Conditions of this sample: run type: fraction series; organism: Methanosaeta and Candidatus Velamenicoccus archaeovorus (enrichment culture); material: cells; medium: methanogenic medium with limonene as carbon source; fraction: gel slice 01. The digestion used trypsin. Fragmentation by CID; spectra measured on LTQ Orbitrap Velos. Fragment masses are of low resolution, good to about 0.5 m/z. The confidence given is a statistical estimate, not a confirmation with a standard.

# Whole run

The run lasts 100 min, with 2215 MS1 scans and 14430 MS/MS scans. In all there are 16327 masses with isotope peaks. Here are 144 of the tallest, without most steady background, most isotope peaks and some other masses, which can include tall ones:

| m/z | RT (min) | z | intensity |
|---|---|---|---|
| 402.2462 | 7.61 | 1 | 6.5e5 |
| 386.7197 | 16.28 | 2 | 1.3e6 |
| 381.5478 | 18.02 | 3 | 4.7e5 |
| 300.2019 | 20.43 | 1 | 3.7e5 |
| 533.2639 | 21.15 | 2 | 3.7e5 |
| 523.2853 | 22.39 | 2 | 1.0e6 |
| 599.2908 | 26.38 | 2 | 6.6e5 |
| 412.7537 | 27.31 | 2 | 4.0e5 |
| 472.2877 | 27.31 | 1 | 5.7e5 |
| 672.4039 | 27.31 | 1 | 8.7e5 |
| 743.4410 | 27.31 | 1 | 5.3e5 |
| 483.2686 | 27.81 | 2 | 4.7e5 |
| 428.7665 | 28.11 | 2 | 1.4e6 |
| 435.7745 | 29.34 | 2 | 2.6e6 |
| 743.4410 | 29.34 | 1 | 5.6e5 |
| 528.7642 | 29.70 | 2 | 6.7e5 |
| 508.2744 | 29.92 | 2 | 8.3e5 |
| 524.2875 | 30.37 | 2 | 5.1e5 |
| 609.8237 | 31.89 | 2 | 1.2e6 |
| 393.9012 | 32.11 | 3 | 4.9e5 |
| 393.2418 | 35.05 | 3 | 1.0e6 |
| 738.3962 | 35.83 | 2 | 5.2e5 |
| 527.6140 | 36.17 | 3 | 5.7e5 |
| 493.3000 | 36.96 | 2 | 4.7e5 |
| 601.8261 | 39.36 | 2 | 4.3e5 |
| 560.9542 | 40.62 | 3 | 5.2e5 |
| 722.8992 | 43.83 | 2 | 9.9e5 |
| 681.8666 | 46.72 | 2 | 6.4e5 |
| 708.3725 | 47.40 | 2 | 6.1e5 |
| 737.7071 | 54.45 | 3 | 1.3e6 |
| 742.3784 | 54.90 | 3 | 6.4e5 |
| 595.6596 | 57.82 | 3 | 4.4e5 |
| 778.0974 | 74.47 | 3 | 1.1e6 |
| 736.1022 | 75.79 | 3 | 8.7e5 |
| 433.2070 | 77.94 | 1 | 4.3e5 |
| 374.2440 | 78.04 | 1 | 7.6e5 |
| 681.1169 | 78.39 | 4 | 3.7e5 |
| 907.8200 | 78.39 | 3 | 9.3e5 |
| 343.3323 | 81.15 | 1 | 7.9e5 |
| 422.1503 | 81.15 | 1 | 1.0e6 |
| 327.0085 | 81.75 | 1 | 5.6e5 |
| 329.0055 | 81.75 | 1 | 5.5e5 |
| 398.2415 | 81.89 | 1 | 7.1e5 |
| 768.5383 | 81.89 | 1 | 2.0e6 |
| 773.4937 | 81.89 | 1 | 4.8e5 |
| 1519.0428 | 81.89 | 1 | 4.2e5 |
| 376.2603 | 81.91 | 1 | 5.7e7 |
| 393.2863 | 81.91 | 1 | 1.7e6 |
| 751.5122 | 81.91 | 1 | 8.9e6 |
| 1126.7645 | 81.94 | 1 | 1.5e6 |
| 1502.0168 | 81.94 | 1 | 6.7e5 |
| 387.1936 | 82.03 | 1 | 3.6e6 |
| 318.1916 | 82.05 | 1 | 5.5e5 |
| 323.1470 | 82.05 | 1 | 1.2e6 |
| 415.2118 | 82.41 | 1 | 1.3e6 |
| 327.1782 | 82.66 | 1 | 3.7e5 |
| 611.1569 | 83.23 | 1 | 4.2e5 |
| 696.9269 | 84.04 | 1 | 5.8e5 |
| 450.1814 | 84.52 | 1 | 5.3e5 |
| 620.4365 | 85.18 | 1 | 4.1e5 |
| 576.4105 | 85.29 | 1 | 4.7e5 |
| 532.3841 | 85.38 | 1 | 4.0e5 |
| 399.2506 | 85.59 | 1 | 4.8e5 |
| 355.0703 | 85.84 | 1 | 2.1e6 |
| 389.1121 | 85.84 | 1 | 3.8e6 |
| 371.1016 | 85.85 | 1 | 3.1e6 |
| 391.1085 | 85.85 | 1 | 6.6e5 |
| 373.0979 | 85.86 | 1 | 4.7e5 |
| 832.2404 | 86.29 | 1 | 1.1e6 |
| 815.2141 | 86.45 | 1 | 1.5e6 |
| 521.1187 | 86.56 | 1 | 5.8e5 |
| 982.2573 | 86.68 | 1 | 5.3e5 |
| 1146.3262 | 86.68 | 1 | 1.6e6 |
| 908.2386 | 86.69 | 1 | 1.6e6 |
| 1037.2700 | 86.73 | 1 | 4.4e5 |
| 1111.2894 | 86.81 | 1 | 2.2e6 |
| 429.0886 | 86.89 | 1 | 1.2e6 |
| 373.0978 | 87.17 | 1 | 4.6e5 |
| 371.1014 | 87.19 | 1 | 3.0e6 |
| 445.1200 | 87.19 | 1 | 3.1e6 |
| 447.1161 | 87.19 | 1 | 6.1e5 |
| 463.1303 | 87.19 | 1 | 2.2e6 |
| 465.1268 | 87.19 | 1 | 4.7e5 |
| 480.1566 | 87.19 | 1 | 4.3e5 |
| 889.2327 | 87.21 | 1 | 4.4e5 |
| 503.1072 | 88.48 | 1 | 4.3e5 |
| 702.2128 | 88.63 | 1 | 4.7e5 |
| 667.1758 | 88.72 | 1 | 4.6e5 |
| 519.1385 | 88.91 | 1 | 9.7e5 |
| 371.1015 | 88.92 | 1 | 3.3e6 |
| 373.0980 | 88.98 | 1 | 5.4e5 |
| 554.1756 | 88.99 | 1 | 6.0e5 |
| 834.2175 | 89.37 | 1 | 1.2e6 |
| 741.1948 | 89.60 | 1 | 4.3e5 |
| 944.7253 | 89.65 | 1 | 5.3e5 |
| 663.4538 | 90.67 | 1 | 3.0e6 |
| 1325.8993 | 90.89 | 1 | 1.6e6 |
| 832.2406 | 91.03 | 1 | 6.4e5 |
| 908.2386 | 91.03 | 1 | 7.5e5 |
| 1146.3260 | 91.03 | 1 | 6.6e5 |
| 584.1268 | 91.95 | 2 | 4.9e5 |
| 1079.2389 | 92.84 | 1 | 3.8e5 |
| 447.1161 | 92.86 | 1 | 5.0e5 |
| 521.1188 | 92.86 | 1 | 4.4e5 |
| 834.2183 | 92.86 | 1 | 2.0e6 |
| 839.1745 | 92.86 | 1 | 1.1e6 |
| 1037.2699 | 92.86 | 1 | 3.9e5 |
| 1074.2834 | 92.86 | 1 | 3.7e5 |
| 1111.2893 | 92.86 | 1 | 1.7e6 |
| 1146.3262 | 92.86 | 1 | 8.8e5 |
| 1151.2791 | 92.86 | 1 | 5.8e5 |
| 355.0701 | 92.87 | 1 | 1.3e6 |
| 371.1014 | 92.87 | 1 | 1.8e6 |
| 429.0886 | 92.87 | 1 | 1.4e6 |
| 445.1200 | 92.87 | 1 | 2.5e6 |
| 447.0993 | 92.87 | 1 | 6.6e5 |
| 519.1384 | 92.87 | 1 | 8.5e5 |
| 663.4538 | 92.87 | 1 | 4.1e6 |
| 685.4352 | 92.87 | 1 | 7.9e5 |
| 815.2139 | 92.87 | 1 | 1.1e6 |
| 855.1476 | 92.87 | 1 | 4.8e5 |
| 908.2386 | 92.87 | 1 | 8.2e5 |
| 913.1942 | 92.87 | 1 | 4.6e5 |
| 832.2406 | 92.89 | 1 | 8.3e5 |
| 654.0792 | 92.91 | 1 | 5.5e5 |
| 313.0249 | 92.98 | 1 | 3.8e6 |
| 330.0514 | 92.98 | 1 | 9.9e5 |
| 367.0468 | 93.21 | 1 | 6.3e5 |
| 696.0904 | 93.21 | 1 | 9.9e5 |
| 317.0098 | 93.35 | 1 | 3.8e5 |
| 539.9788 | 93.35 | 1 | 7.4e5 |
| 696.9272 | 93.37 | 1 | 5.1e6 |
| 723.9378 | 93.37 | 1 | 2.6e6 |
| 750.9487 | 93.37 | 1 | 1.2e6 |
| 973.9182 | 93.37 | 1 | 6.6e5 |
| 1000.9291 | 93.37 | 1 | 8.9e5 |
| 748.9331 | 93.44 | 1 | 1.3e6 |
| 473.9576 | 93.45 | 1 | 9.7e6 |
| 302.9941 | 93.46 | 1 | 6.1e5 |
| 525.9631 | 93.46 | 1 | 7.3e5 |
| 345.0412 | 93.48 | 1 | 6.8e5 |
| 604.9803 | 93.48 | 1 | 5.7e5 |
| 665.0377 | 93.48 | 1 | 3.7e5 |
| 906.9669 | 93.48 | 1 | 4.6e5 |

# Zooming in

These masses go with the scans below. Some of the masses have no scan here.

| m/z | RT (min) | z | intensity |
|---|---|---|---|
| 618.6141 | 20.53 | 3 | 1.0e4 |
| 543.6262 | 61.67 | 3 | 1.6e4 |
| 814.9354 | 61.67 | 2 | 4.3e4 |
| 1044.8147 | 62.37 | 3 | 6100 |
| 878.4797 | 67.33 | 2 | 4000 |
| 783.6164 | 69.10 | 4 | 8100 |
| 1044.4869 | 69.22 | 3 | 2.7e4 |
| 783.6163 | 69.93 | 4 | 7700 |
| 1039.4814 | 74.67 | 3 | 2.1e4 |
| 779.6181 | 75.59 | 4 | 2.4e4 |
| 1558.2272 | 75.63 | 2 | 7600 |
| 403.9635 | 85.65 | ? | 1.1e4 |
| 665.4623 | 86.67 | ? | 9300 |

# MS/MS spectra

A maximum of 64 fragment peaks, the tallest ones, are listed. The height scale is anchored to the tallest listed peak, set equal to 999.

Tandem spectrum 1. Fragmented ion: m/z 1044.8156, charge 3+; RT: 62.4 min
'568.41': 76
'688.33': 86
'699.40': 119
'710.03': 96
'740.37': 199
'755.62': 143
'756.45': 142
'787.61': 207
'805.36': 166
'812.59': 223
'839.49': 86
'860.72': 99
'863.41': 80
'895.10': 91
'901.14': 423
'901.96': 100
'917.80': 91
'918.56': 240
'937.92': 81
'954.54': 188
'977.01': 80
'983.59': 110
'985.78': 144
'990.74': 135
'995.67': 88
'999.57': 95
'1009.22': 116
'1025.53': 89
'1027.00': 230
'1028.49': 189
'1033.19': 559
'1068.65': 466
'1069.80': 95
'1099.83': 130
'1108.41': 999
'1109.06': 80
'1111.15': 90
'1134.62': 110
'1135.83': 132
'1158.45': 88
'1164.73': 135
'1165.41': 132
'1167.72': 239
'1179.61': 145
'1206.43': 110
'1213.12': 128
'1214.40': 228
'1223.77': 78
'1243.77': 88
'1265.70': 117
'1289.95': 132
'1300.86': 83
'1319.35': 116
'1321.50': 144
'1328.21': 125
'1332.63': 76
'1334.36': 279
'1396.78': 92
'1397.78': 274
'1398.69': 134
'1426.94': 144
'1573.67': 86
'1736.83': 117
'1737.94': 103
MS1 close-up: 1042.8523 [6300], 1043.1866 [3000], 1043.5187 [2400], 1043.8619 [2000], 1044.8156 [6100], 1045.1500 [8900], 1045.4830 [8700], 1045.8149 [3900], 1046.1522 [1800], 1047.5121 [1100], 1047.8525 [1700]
Sequence: TYPESQVLSEM[Oxidation]DN[Deamidated]LLNNVGGDVTATYER
Confidence: 0.45
Lower-ranked matches: TYPESQVLSEM[Oxidation]DNLLN[Deamidated]NVGGDVTATYER, probability 0.25; TYPESQVLSEM[Oxidation]DNLLNN[Deamidated]VGGDVTATYER, probability 0.15; other, probability 0.15
Peak labels, assuming the first:
- 568.41: y4
- 740.37: y6
- 839.49: y7
- 954.54: y8
- 1068.65: y10
- 1167.72: y11
- 1736.83: y16
- 1108.41: y20^2
- 1164.73: y21^2
- 1214.40: y22^2
- 805.36: b7
- 918.56: b8
- 1134.62: b10
- 1396.78: b12
- 983.59: b17^2
- 1033.19: b18^2
- 688.33: b6-H2O
- 1069.80: y10 isotope

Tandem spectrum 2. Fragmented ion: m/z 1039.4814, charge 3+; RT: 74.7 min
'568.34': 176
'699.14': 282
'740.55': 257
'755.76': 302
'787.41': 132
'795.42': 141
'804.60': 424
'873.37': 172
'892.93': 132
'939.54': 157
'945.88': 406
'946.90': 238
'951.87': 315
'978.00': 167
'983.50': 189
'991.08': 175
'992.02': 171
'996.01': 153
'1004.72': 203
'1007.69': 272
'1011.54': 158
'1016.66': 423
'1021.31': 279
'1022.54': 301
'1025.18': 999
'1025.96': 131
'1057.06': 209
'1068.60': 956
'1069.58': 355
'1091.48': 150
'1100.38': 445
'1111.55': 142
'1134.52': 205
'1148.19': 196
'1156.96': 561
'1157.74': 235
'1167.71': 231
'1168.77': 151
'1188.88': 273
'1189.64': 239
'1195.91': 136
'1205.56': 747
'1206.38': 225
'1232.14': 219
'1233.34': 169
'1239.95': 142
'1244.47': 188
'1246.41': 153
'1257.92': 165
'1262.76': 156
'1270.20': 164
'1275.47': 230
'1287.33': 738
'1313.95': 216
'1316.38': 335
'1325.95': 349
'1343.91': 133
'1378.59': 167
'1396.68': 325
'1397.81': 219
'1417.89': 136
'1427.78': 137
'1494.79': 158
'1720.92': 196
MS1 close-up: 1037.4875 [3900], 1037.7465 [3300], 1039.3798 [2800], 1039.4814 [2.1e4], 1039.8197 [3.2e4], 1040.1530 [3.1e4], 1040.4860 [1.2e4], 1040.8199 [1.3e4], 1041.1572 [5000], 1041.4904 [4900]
Sequence: TYPESQVLSEMDNLLN[Deamidated]NVGGDVTATYER
Confidence: 0.60
Lower-ranked matches: TYPESQVLSEMDNLLNN[Deamidated]VGGDVTATYER, probability 0.40
Peak labels, assuming the first:
- 568.34: y4
- 740.55: y6
- 1011.54: y9
- 1068.60: y10
- 1167.71: y11
- 1396.68: y13
- 699.14: y13^2
- 755.76: y14^2
- 1100.38: y20^2
- 1156.96: y21^2
- 1270.20: y23^2
- 1313.95: y24^2
- 1134.52: b10
- 1494.79: b13
- 804.60: b14^2
- 1720.92: b15
- 1025.18: b18^2
- 1239.95: b23^2
- 1275.47: b24^2
- 1325.95: b25^2
- 1417.89: y26-H2O^2
- 787.41: b7-H2O
- 795.42: b14-H2O^2
- 1378.59: y25^2 or y13-H2O
- 1069.58: y10 isotope
- 1168.77: y11 isotope
- 1397.81: y13 isotope

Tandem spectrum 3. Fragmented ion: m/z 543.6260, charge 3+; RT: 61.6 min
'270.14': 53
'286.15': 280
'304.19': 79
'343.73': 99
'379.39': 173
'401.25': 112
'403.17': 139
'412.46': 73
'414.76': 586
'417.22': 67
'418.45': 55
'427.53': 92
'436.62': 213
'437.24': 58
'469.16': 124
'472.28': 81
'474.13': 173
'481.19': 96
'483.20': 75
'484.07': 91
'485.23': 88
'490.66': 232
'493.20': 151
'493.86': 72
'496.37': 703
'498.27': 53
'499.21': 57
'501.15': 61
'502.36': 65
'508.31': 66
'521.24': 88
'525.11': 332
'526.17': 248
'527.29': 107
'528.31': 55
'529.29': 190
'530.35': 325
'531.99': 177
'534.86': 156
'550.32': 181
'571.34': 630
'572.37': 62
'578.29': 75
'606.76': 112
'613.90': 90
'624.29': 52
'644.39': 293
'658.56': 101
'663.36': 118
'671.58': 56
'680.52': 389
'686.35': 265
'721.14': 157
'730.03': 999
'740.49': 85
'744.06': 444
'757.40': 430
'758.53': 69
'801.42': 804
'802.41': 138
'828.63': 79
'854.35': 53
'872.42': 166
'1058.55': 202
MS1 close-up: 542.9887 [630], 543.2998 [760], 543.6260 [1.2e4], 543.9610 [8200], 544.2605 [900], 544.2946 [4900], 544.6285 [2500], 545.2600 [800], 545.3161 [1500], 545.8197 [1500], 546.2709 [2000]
Sequence: AVVFLNLADDPAVER
Confidence: 0.99
Lower-ranked matches: none found
Peak labels:
- 304.19: y2
- 403.17: y3
- 474.13: y4
- 571.34: y5
- 686.35: y6
- 343.73: y6^2
- 801.42: y7
- 401.25: y7^2
- 872.42: y8
- 436.62: y8^2
- 493.20: y9^2
- 550.32: y10^2
- 606.76: y11^2
- 680.52: y12^2
- 730.03: y13^2
- 270.14: b3
- 417.22: b4
- 530.35: b5
- 644.39: b6
- 757.40: b7
- 379.39: b7^2
- 828.63: b8
- 414.76: b8^2
- 472.28: b9^2
- 1058.55: b10
- 578.29: b11^2
- 613.90: b12^2
- 663.36: b13^2
- 740.49: b7-NH3
- 502.36: a5
- 286.15: y2-H2O or y5^2
- 572.37: y5 isotope
- 758.53: b7 isotope
- 802.41: y7 isotope

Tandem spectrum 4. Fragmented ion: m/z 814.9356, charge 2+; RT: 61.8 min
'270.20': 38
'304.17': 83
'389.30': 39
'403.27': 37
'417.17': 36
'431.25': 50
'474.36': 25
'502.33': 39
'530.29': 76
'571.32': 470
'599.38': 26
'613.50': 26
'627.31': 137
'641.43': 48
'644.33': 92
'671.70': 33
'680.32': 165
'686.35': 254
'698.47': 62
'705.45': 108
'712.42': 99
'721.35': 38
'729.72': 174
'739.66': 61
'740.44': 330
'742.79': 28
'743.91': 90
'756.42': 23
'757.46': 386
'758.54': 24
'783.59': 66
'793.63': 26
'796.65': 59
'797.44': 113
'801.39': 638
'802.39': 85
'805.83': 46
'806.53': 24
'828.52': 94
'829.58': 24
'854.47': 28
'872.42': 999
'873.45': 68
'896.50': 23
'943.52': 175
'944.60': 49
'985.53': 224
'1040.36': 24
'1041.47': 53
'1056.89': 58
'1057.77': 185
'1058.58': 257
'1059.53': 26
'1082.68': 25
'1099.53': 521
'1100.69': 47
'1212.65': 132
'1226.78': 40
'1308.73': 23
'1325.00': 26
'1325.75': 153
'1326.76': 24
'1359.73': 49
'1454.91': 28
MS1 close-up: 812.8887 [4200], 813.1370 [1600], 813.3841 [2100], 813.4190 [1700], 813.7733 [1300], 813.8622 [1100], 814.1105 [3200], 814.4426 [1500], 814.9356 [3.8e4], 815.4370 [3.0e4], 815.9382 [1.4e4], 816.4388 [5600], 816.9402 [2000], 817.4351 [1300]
Same neutral mass as scan 3, in a different charge state and at about the same time. The peaks in common include that scan's y3, y4, y5, y6, y7, y8, y12^2 and y13^2.
Sequence: AVVFLNLADDPAVER
Confidence: 0.99
Lower-ranked matches: none found
Peak labels:
- 304.17: y2
- 403.27: y3
- 474.36: y4
- 571.32: y5
- 686.35: y6
- 801.39: y7
- 872.42: y8
- 985.53: y9
- 1099.53: y10
- 1212.65: y11
- 1359.73: y12
- 680.32: y12^2
- 729.72: y13^2
- 270.20: b3
- 417.17: b4
- 530.29: b5
- 644.33: b6
- 757.46: b7
- 828.52: b8
- 943.52: b9
- 1058.58: b10
- 1226.78: b12
- 1325.75: b13
- 1454.91: b14
- 854.47: y8-H2O
- 627.31: b6-NH3
- 740.44: b7-NH3
- 1041.47: b10-NH3
- 1308.73: b13-NH3
- 389.30: a4
- 502.33: a5
- 758.54: b7 isotope
- 802.39: y7 isotope
- 829.58: b8 isotope
- 873.45: y8 isotope
- 944.60: b9 isotope
- 1059.53: b10 isotope
- 1100.69: y10 isotope
- 1326.76: b13 isotope

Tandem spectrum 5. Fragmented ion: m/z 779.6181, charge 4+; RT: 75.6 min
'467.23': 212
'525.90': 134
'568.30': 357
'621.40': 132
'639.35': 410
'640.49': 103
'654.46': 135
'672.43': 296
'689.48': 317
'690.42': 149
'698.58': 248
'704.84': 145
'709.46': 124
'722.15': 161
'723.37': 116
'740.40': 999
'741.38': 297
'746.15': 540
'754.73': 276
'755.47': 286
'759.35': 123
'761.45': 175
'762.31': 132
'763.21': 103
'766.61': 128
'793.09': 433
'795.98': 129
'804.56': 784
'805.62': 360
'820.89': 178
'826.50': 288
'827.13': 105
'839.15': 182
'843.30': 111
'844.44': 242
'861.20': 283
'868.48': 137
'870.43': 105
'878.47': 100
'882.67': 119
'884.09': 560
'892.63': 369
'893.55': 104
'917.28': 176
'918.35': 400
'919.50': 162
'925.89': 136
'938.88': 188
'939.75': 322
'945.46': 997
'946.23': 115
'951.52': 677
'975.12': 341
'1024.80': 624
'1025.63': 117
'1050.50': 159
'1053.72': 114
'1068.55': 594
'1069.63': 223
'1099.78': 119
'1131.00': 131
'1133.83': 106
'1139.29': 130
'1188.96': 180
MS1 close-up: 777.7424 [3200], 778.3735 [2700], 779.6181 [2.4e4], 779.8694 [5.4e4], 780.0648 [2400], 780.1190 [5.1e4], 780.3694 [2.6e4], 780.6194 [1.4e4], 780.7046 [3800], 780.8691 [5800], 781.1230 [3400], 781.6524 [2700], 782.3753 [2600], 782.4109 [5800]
Sequence: TYPESQVLSEMDNLLNNVGGDVTATYER
Confidence: 0.90
Lower-ranked matches: none found
Peak labels:
- 467.23: y3
- 568.30: y4
- 639.35: y5
- 740.40: y6
- 1068.55: y10
- 868.48: y16^2
- 925.89: y17^2
- 1099.78: y20^2
- 804.56: b14^2
- 861.20: b15^2
- 975.12: b17^2
- 1024.80: b18^2
- 1139.29: b21^2
- 1050.50: y10-H2O
- 918.35: b16^2 or b8
- 640.49: y5 isotope
- 741.38: y6 isotope
- 1069.63: y10 isotope

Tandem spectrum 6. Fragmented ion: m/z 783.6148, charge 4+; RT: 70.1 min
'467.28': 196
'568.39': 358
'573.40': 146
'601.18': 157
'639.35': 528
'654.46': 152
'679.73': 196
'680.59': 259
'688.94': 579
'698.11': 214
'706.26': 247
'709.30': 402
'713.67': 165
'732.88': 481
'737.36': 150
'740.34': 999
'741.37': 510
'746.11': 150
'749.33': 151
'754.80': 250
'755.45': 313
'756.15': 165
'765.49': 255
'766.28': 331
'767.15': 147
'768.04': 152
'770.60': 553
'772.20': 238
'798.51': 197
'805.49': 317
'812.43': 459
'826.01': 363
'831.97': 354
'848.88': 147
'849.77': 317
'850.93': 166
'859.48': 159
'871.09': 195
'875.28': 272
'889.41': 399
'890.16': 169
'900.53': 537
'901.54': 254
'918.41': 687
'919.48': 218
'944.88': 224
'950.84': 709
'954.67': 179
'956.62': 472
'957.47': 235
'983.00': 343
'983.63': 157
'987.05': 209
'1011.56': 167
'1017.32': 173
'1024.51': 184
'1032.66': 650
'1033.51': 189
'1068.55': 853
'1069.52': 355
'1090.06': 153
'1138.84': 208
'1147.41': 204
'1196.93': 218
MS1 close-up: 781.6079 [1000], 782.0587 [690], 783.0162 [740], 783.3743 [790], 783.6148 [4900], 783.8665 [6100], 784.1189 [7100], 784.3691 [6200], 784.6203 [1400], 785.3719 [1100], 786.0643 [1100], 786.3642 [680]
Relative to scan 5, the neutral mass is about 15.99 Da heavier. The peaks in common include that scan's y3, y4, y5, y6 and y10. Moved by the same mass, divided by the ion's charge: scan 5's b14^2 to 812.43, b17^2 to 983.00, b18^2 to 1032.66, b21^2 to 1147.41.
Sequence: TYPESQVLSEM[Oxidation]DNLLNNVGGDVTATYER
Confidence: 0.90
Lower-ranked matches: none found
Peak labels:
- 467.28: y3
- 568.39: y4
- 639.35: y5
- 740.34: y6
- 954.67: y8
- 1011.56: y9
- 1068.55: y10
- 754.80: y14^2
- 706.26: b6
- 805.49: b7
- 918.41: b8
- 812.43: b14^2
- 983.00: b17^2
- 1032.66: b18^2
- 1147.41: b21^2
- 1196.93: b22^2
- 900.53: b8-H2O
- 741.37: y6 isotope
- 901.54: b8-H2O isotope
- 919.48: b8 isotope
- 1069.52: y10 isotope

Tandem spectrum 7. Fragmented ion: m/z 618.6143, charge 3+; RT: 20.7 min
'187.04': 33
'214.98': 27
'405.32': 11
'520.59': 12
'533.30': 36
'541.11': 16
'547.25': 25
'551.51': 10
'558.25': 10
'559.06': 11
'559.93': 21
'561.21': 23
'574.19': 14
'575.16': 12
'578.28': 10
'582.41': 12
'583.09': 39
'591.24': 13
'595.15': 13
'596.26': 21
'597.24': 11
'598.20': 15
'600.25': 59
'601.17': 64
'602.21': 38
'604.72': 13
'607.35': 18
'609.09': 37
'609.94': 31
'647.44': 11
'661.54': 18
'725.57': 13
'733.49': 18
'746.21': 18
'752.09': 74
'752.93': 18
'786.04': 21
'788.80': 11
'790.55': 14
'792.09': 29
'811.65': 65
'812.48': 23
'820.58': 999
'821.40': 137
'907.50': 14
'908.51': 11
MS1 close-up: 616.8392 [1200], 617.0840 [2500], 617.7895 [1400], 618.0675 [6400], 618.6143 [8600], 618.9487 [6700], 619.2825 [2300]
Sequence: TIGGSRDDM[Oxidation]GDSIQETR
Confidence: 0.90
Lower-ranked matches: none found
Peak labels:
- 533.30: y4
- 792.09: y14^2
- 820.58: y15^2
- 214.98: b2
- 561.21: b11^2
- 187.04: a2

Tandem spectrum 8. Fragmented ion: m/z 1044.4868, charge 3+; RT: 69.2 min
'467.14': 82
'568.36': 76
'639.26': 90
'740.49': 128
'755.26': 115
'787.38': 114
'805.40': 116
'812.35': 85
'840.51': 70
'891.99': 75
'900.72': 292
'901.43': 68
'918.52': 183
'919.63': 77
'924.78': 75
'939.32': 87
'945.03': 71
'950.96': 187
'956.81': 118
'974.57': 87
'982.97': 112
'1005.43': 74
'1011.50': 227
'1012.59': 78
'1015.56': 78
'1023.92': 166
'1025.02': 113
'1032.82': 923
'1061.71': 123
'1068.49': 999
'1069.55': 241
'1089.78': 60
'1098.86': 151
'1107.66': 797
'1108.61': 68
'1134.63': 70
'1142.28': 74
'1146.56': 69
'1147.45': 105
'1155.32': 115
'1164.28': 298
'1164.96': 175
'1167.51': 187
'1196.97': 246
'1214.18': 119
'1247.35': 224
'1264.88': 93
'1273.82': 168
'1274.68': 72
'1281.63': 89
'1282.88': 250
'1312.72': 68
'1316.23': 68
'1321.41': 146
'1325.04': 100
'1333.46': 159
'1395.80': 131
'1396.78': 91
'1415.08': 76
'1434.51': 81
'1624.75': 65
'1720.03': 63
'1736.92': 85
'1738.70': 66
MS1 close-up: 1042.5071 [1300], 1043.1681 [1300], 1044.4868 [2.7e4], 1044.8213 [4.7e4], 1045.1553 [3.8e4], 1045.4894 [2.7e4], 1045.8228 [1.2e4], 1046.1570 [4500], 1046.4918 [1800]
The same neutral mass as scan 6, in a different charge state. The peaks in common include scan 6's b22^2, y3, y4, y5, y6, y9, y10 and y14^2.
Sequence: TYPESQVLSEM[Oxidation]DNLLNNVGGDVTATYER
Confidence: 0.99
Lower-ranked matches: none found
Peak labels:
- 467.14: y3
- 568.36: y4
- 639.26: y5
- 740.49: y6
- 1011.50: y9
- 1068.49: y10
- 1167.51: y11
- 1395.80: y13
- 755.26: y14^2
- 1107.66: y20^2
- 1164.28: y21^2
- 1321.41: y24^2
- 1434.51: y26^2
- 805.40: b7
- 918.52: b8
- 1005.43: b9
- 1134.63: b10
- 812.35: b14^2
- 1736.92: b15
- 982.97: b17^2
- 1032.82: b18^2
- 1089.78: b20^2
- 1147.45: b21^2
- 1196.97: b22^2
- 1247.35: b23^2
- 1282.88: b24^2
- 1333.46: b25^2
- 787.38: b7-H2O
- 901.43: b8-NH3
- 1273.82: b24-H2O^2
- 1281.63: y12 or b11
- 919.63: b8 isotope
- 1012.59: y9 isotope
- 1069.55: y10 isotope
- 1396.78: y13 isotope

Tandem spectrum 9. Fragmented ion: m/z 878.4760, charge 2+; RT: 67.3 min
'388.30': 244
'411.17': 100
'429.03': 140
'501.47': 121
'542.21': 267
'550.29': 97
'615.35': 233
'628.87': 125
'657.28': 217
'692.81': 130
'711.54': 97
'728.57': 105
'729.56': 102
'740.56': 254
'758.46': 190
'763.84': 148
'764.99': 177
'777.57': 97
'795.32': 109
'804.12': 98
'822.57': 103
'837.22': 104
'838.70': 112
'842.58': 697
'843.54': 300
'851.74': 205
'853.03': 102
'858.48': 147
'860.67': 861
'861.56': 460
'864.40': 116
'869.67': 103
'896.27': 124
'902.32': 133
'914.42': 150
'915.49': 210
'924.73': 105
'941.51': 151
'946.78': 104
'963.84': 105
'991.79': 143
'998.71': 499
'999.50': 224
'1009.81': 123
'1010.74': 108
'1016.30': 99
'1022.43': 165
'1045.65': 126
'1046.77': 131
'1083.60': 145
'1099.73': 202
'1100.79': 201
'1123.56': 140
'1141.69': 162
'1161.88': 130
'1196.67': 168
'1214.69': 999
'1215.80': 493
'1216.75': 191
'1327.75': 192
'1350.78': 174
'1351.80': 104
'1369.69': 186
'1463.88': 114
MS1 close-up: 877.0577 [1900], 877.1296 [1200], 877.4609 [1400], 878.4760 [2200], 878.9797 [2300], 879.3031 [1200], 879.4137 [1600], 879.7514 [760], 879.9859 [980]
Sequence: EADLIDTGVNLNILQK
Confidence: 0.99
Lower-ranked matches: none found
Peak labels:
- 388.30: y3
- 501.47: y4
- 615.35: y5
- 728.57: y6
- 842.58: y7
- 941.51: y8
- 998.71: y9
- 1099.73: y10
- 1214.69: y11
- 1327.75: y12
- 429.03: b4
- 542.21: b5
- 657.28: b6
- 758.46: b7
- 914.42: b9
- 1141.69: b11
- 711.54: y6-NH3
- 1196.67: y11-H2O
- 411.17: b4-H2O
- 1123.56: b11-H2O
- 1350.78: b13-H2O
- 1463.88: b14-H2O
- 869.67: prec-H2O^2
- 843.54: y7 isotope
- 1215.80: y11 isotope
- 1351.80: b13-H2O isotope

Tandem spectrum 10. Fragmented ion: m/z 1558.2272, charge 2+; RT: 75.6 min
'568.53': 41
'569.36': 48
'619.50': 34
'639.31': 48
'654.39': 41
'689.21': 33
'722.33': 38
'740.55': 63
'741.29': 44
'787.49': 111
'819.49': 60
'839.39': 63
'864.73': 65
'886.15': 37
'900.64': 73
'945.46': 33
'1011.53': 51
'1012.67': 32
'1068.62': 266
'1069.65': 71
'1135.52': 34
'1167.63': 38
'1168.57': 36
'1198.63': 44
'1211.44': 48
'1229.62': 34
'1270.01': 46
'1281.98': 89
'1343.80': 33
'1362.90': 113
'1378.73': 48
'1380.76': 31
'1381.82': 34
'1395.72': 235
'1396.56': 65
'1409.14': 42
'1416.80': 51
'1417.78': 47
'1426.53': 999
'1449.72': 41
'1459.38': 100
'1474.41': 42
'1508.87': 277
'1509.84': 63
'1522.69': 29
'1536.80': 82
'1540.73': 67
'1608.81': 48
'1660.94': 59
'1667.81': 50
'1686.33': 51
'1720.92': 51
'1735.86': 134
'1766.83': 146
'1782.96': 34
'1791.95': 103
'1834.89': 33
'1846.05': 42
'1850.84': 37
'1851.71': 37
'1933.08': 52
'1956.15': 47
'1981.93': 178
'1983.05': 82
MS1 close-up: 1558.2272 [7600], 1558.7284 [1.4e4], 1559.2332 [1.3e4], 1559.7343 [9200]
The same neutral mass as scan 5, in a different charge state and at about the same time. Shared peaks include scan 5's y4, y5, y6 and y10.
Sequence: TYPESQVLSEMDNLLNNVGGDVTATYER
Confidence: 0.99
Lower-ranked matches: none found
Peak labels:
- 568.53: y4
- 639.31: y5
- 740.55: y6
- 839.39: y7
- 1011.53: y9
- 1068.62: y10
- 1167.63: y11
- 1281.98: y12
- 1395.72: y13
- 1508.87: y14
- 1735.86: y16
- 1850.84: y17
- 1981.93: y18
- 1426.53: y26^2
- 1380.76: b12
- 1720.92: b15
- 1834.89: b16
- 1378.73: y13-NH3
- 787.49: b7-H2O
- 900.64: b8-H2O
- 1362.90: b12-H2O
- 1012.67: y9 isotope
- 1069.65: y10 isotope
- 1396.56: y13 isotope
- 1509.84: y14 isotope
- 1851.71: y17 isotope
- 1983.05: y18 isotope

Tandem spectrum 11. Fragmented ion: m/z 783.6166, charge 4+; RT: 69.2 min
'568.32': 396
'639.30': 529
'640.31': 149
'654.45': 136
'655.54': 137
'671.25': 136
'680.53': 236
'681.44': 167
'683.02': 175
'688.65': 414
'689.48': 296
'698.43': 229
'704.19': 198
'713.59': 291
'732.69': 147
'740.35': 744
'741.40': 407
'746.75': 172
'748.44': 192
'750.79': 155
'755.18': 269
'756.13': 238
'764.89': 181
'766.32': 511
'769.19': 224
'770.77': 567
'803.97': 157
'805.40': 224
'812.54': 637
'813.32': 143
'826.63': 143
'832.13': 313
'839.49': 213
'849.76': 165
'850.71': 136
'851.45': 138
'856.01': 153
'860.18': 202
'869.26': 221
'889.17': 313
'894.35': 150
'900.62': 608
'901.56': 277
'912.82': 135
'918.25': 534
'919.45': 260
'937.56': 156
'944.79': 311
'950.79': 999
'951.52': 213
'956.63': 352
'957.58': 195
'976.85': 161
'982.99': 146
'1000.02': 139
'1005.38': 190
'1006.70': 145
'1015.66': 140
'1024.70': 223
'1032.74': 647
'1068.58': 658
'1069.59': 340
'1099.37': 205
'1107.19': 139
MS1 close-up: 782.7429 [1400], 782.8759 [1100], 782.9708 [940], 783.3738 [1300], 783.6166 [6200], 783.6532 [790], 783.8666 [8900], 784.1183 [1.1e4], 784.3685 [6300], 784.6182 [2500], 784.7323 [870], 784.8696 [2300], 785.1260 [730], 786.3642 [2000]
The same neutral mass as scan 8, in a different charge state and at about the same time. The peaks in common include that scan's b14^2, b17^2, b18^2, y4, y5, y6, y10 and y14^2.
Sequence: TYPESQVLSEM[Oxidation]DNLLNNVGGDVTATYER
Confidence: 0.90
Lower-ranked matches: none found
Peak labels:
- 568.32: y4
- 639.30: y5
- 740.35: y6
- 839.49: y7
- 1068.58: y10
- 755.18: y14^2
- 805.40: b7
- 1005.38: b9
- 812.54: b14^2
- 982.99: b17^2
- 1032.74: b18^2
- 640.31: y5 isotope
- 741.40: y6 isotope
- 1069.59: y10 isotope

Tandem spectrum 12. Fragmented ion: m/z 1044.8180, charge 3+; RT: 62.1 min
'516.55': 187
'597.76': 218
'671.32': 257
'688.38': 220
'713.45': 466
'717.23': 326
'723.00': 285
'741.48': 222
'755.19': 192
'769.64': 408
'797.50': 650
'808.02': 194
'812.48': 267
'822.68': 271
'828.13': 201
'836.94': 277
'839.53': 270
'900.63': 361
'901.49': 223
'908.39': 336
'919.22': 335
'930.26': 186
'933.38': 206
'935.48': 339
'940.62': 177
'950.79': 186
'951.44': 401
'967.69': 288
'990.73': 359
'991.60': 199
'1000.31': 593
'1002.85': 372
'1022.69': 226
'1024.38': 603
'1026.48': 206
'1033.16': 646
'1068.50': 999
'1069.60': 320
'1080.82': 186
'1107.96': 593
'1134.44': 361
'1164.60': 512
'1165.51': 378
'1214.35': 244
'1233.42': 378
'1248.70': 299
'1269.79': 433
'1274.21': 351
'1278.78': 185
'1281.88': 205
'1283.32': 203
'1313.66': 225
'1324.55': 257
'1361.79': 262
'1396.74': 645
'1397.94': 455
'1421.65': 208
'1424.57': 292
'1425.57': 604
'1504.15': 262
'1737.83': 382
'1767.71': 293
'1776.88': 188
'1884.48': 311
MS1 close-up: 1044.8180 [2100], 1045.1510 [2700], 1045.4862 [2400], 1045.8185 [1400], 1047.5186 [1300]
Against scan 8, the neutral mass is about 0.99 Da heavier. The peaks in common include scan 8's b10, b18^2, b24^2, y10, y20^2 and y21^2.
Sequence: TYPESQVLSEM[Oxidation]DNLLN[Deamidated]NVGGDVTATYER
Confidence: 0.55
Lower-ranked matches: TYPESQVLSEM[Oxidation]DNLLNN[Deamidated]VGGDVTATYER, probability 0.25; other, probability 0.20
Peak labels, assuming the first:
- 839.53: y7
- 1068.50: y10
- 1396.74: y13
- 1000.31: y18^2
- 1107.96: y20^2
- 1164.60: y21^2
- 1214.35: y22^2
- 1134.44: b10
- 1033.16: b18^2
- 1283.32: b24^2
- 688.38: b6-H2O
- 1274.21: b24-H2O^2
- 1324.55: b25-H2O^2
- 1281.88: y12 or b11
- 1069.60: y10 isotope

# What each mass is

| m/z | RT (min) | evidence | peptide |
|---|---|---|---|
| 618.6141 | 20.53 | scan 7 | TIGGSRDDM[Oxidation]GDSIQETR |
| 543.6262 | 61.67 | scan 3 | AVVFLNLADDPAVER |
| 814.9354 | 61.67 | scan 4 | AVVFLNLADDPAVER |
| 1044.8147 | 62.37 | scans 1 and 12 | TYPESQVLSEM[Oxidation]DNLLN[Deamidated]NVGGDVTATYER (site uncertain) |
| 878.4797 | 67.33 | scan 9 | EADLIDTGVNLNILQK |
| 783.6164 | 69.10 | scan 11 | TYPESQVLSEM[Oxidation]DNLLNNVGGDVTATYER |
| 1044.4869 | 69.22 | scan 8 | TYPESQVLSEM[Oxidation]DNLLNNVGGDVTATYER |
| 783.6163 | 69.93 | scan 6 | TYPESQVLSEM[Oxidation]DNLLNNVGGDVTATYER |
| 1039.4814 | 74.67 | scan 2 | TYPESQVLSEMDNLLN[Deamidated]NVGGDVTATYER (site uncertain) |
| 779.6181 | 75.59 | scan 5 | TYPESQVLSEMDNLLNNVGGDVTATYER |
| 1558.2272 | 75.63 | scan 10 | TYPESQVLSEMDNLLNNVGGDVTATYER |
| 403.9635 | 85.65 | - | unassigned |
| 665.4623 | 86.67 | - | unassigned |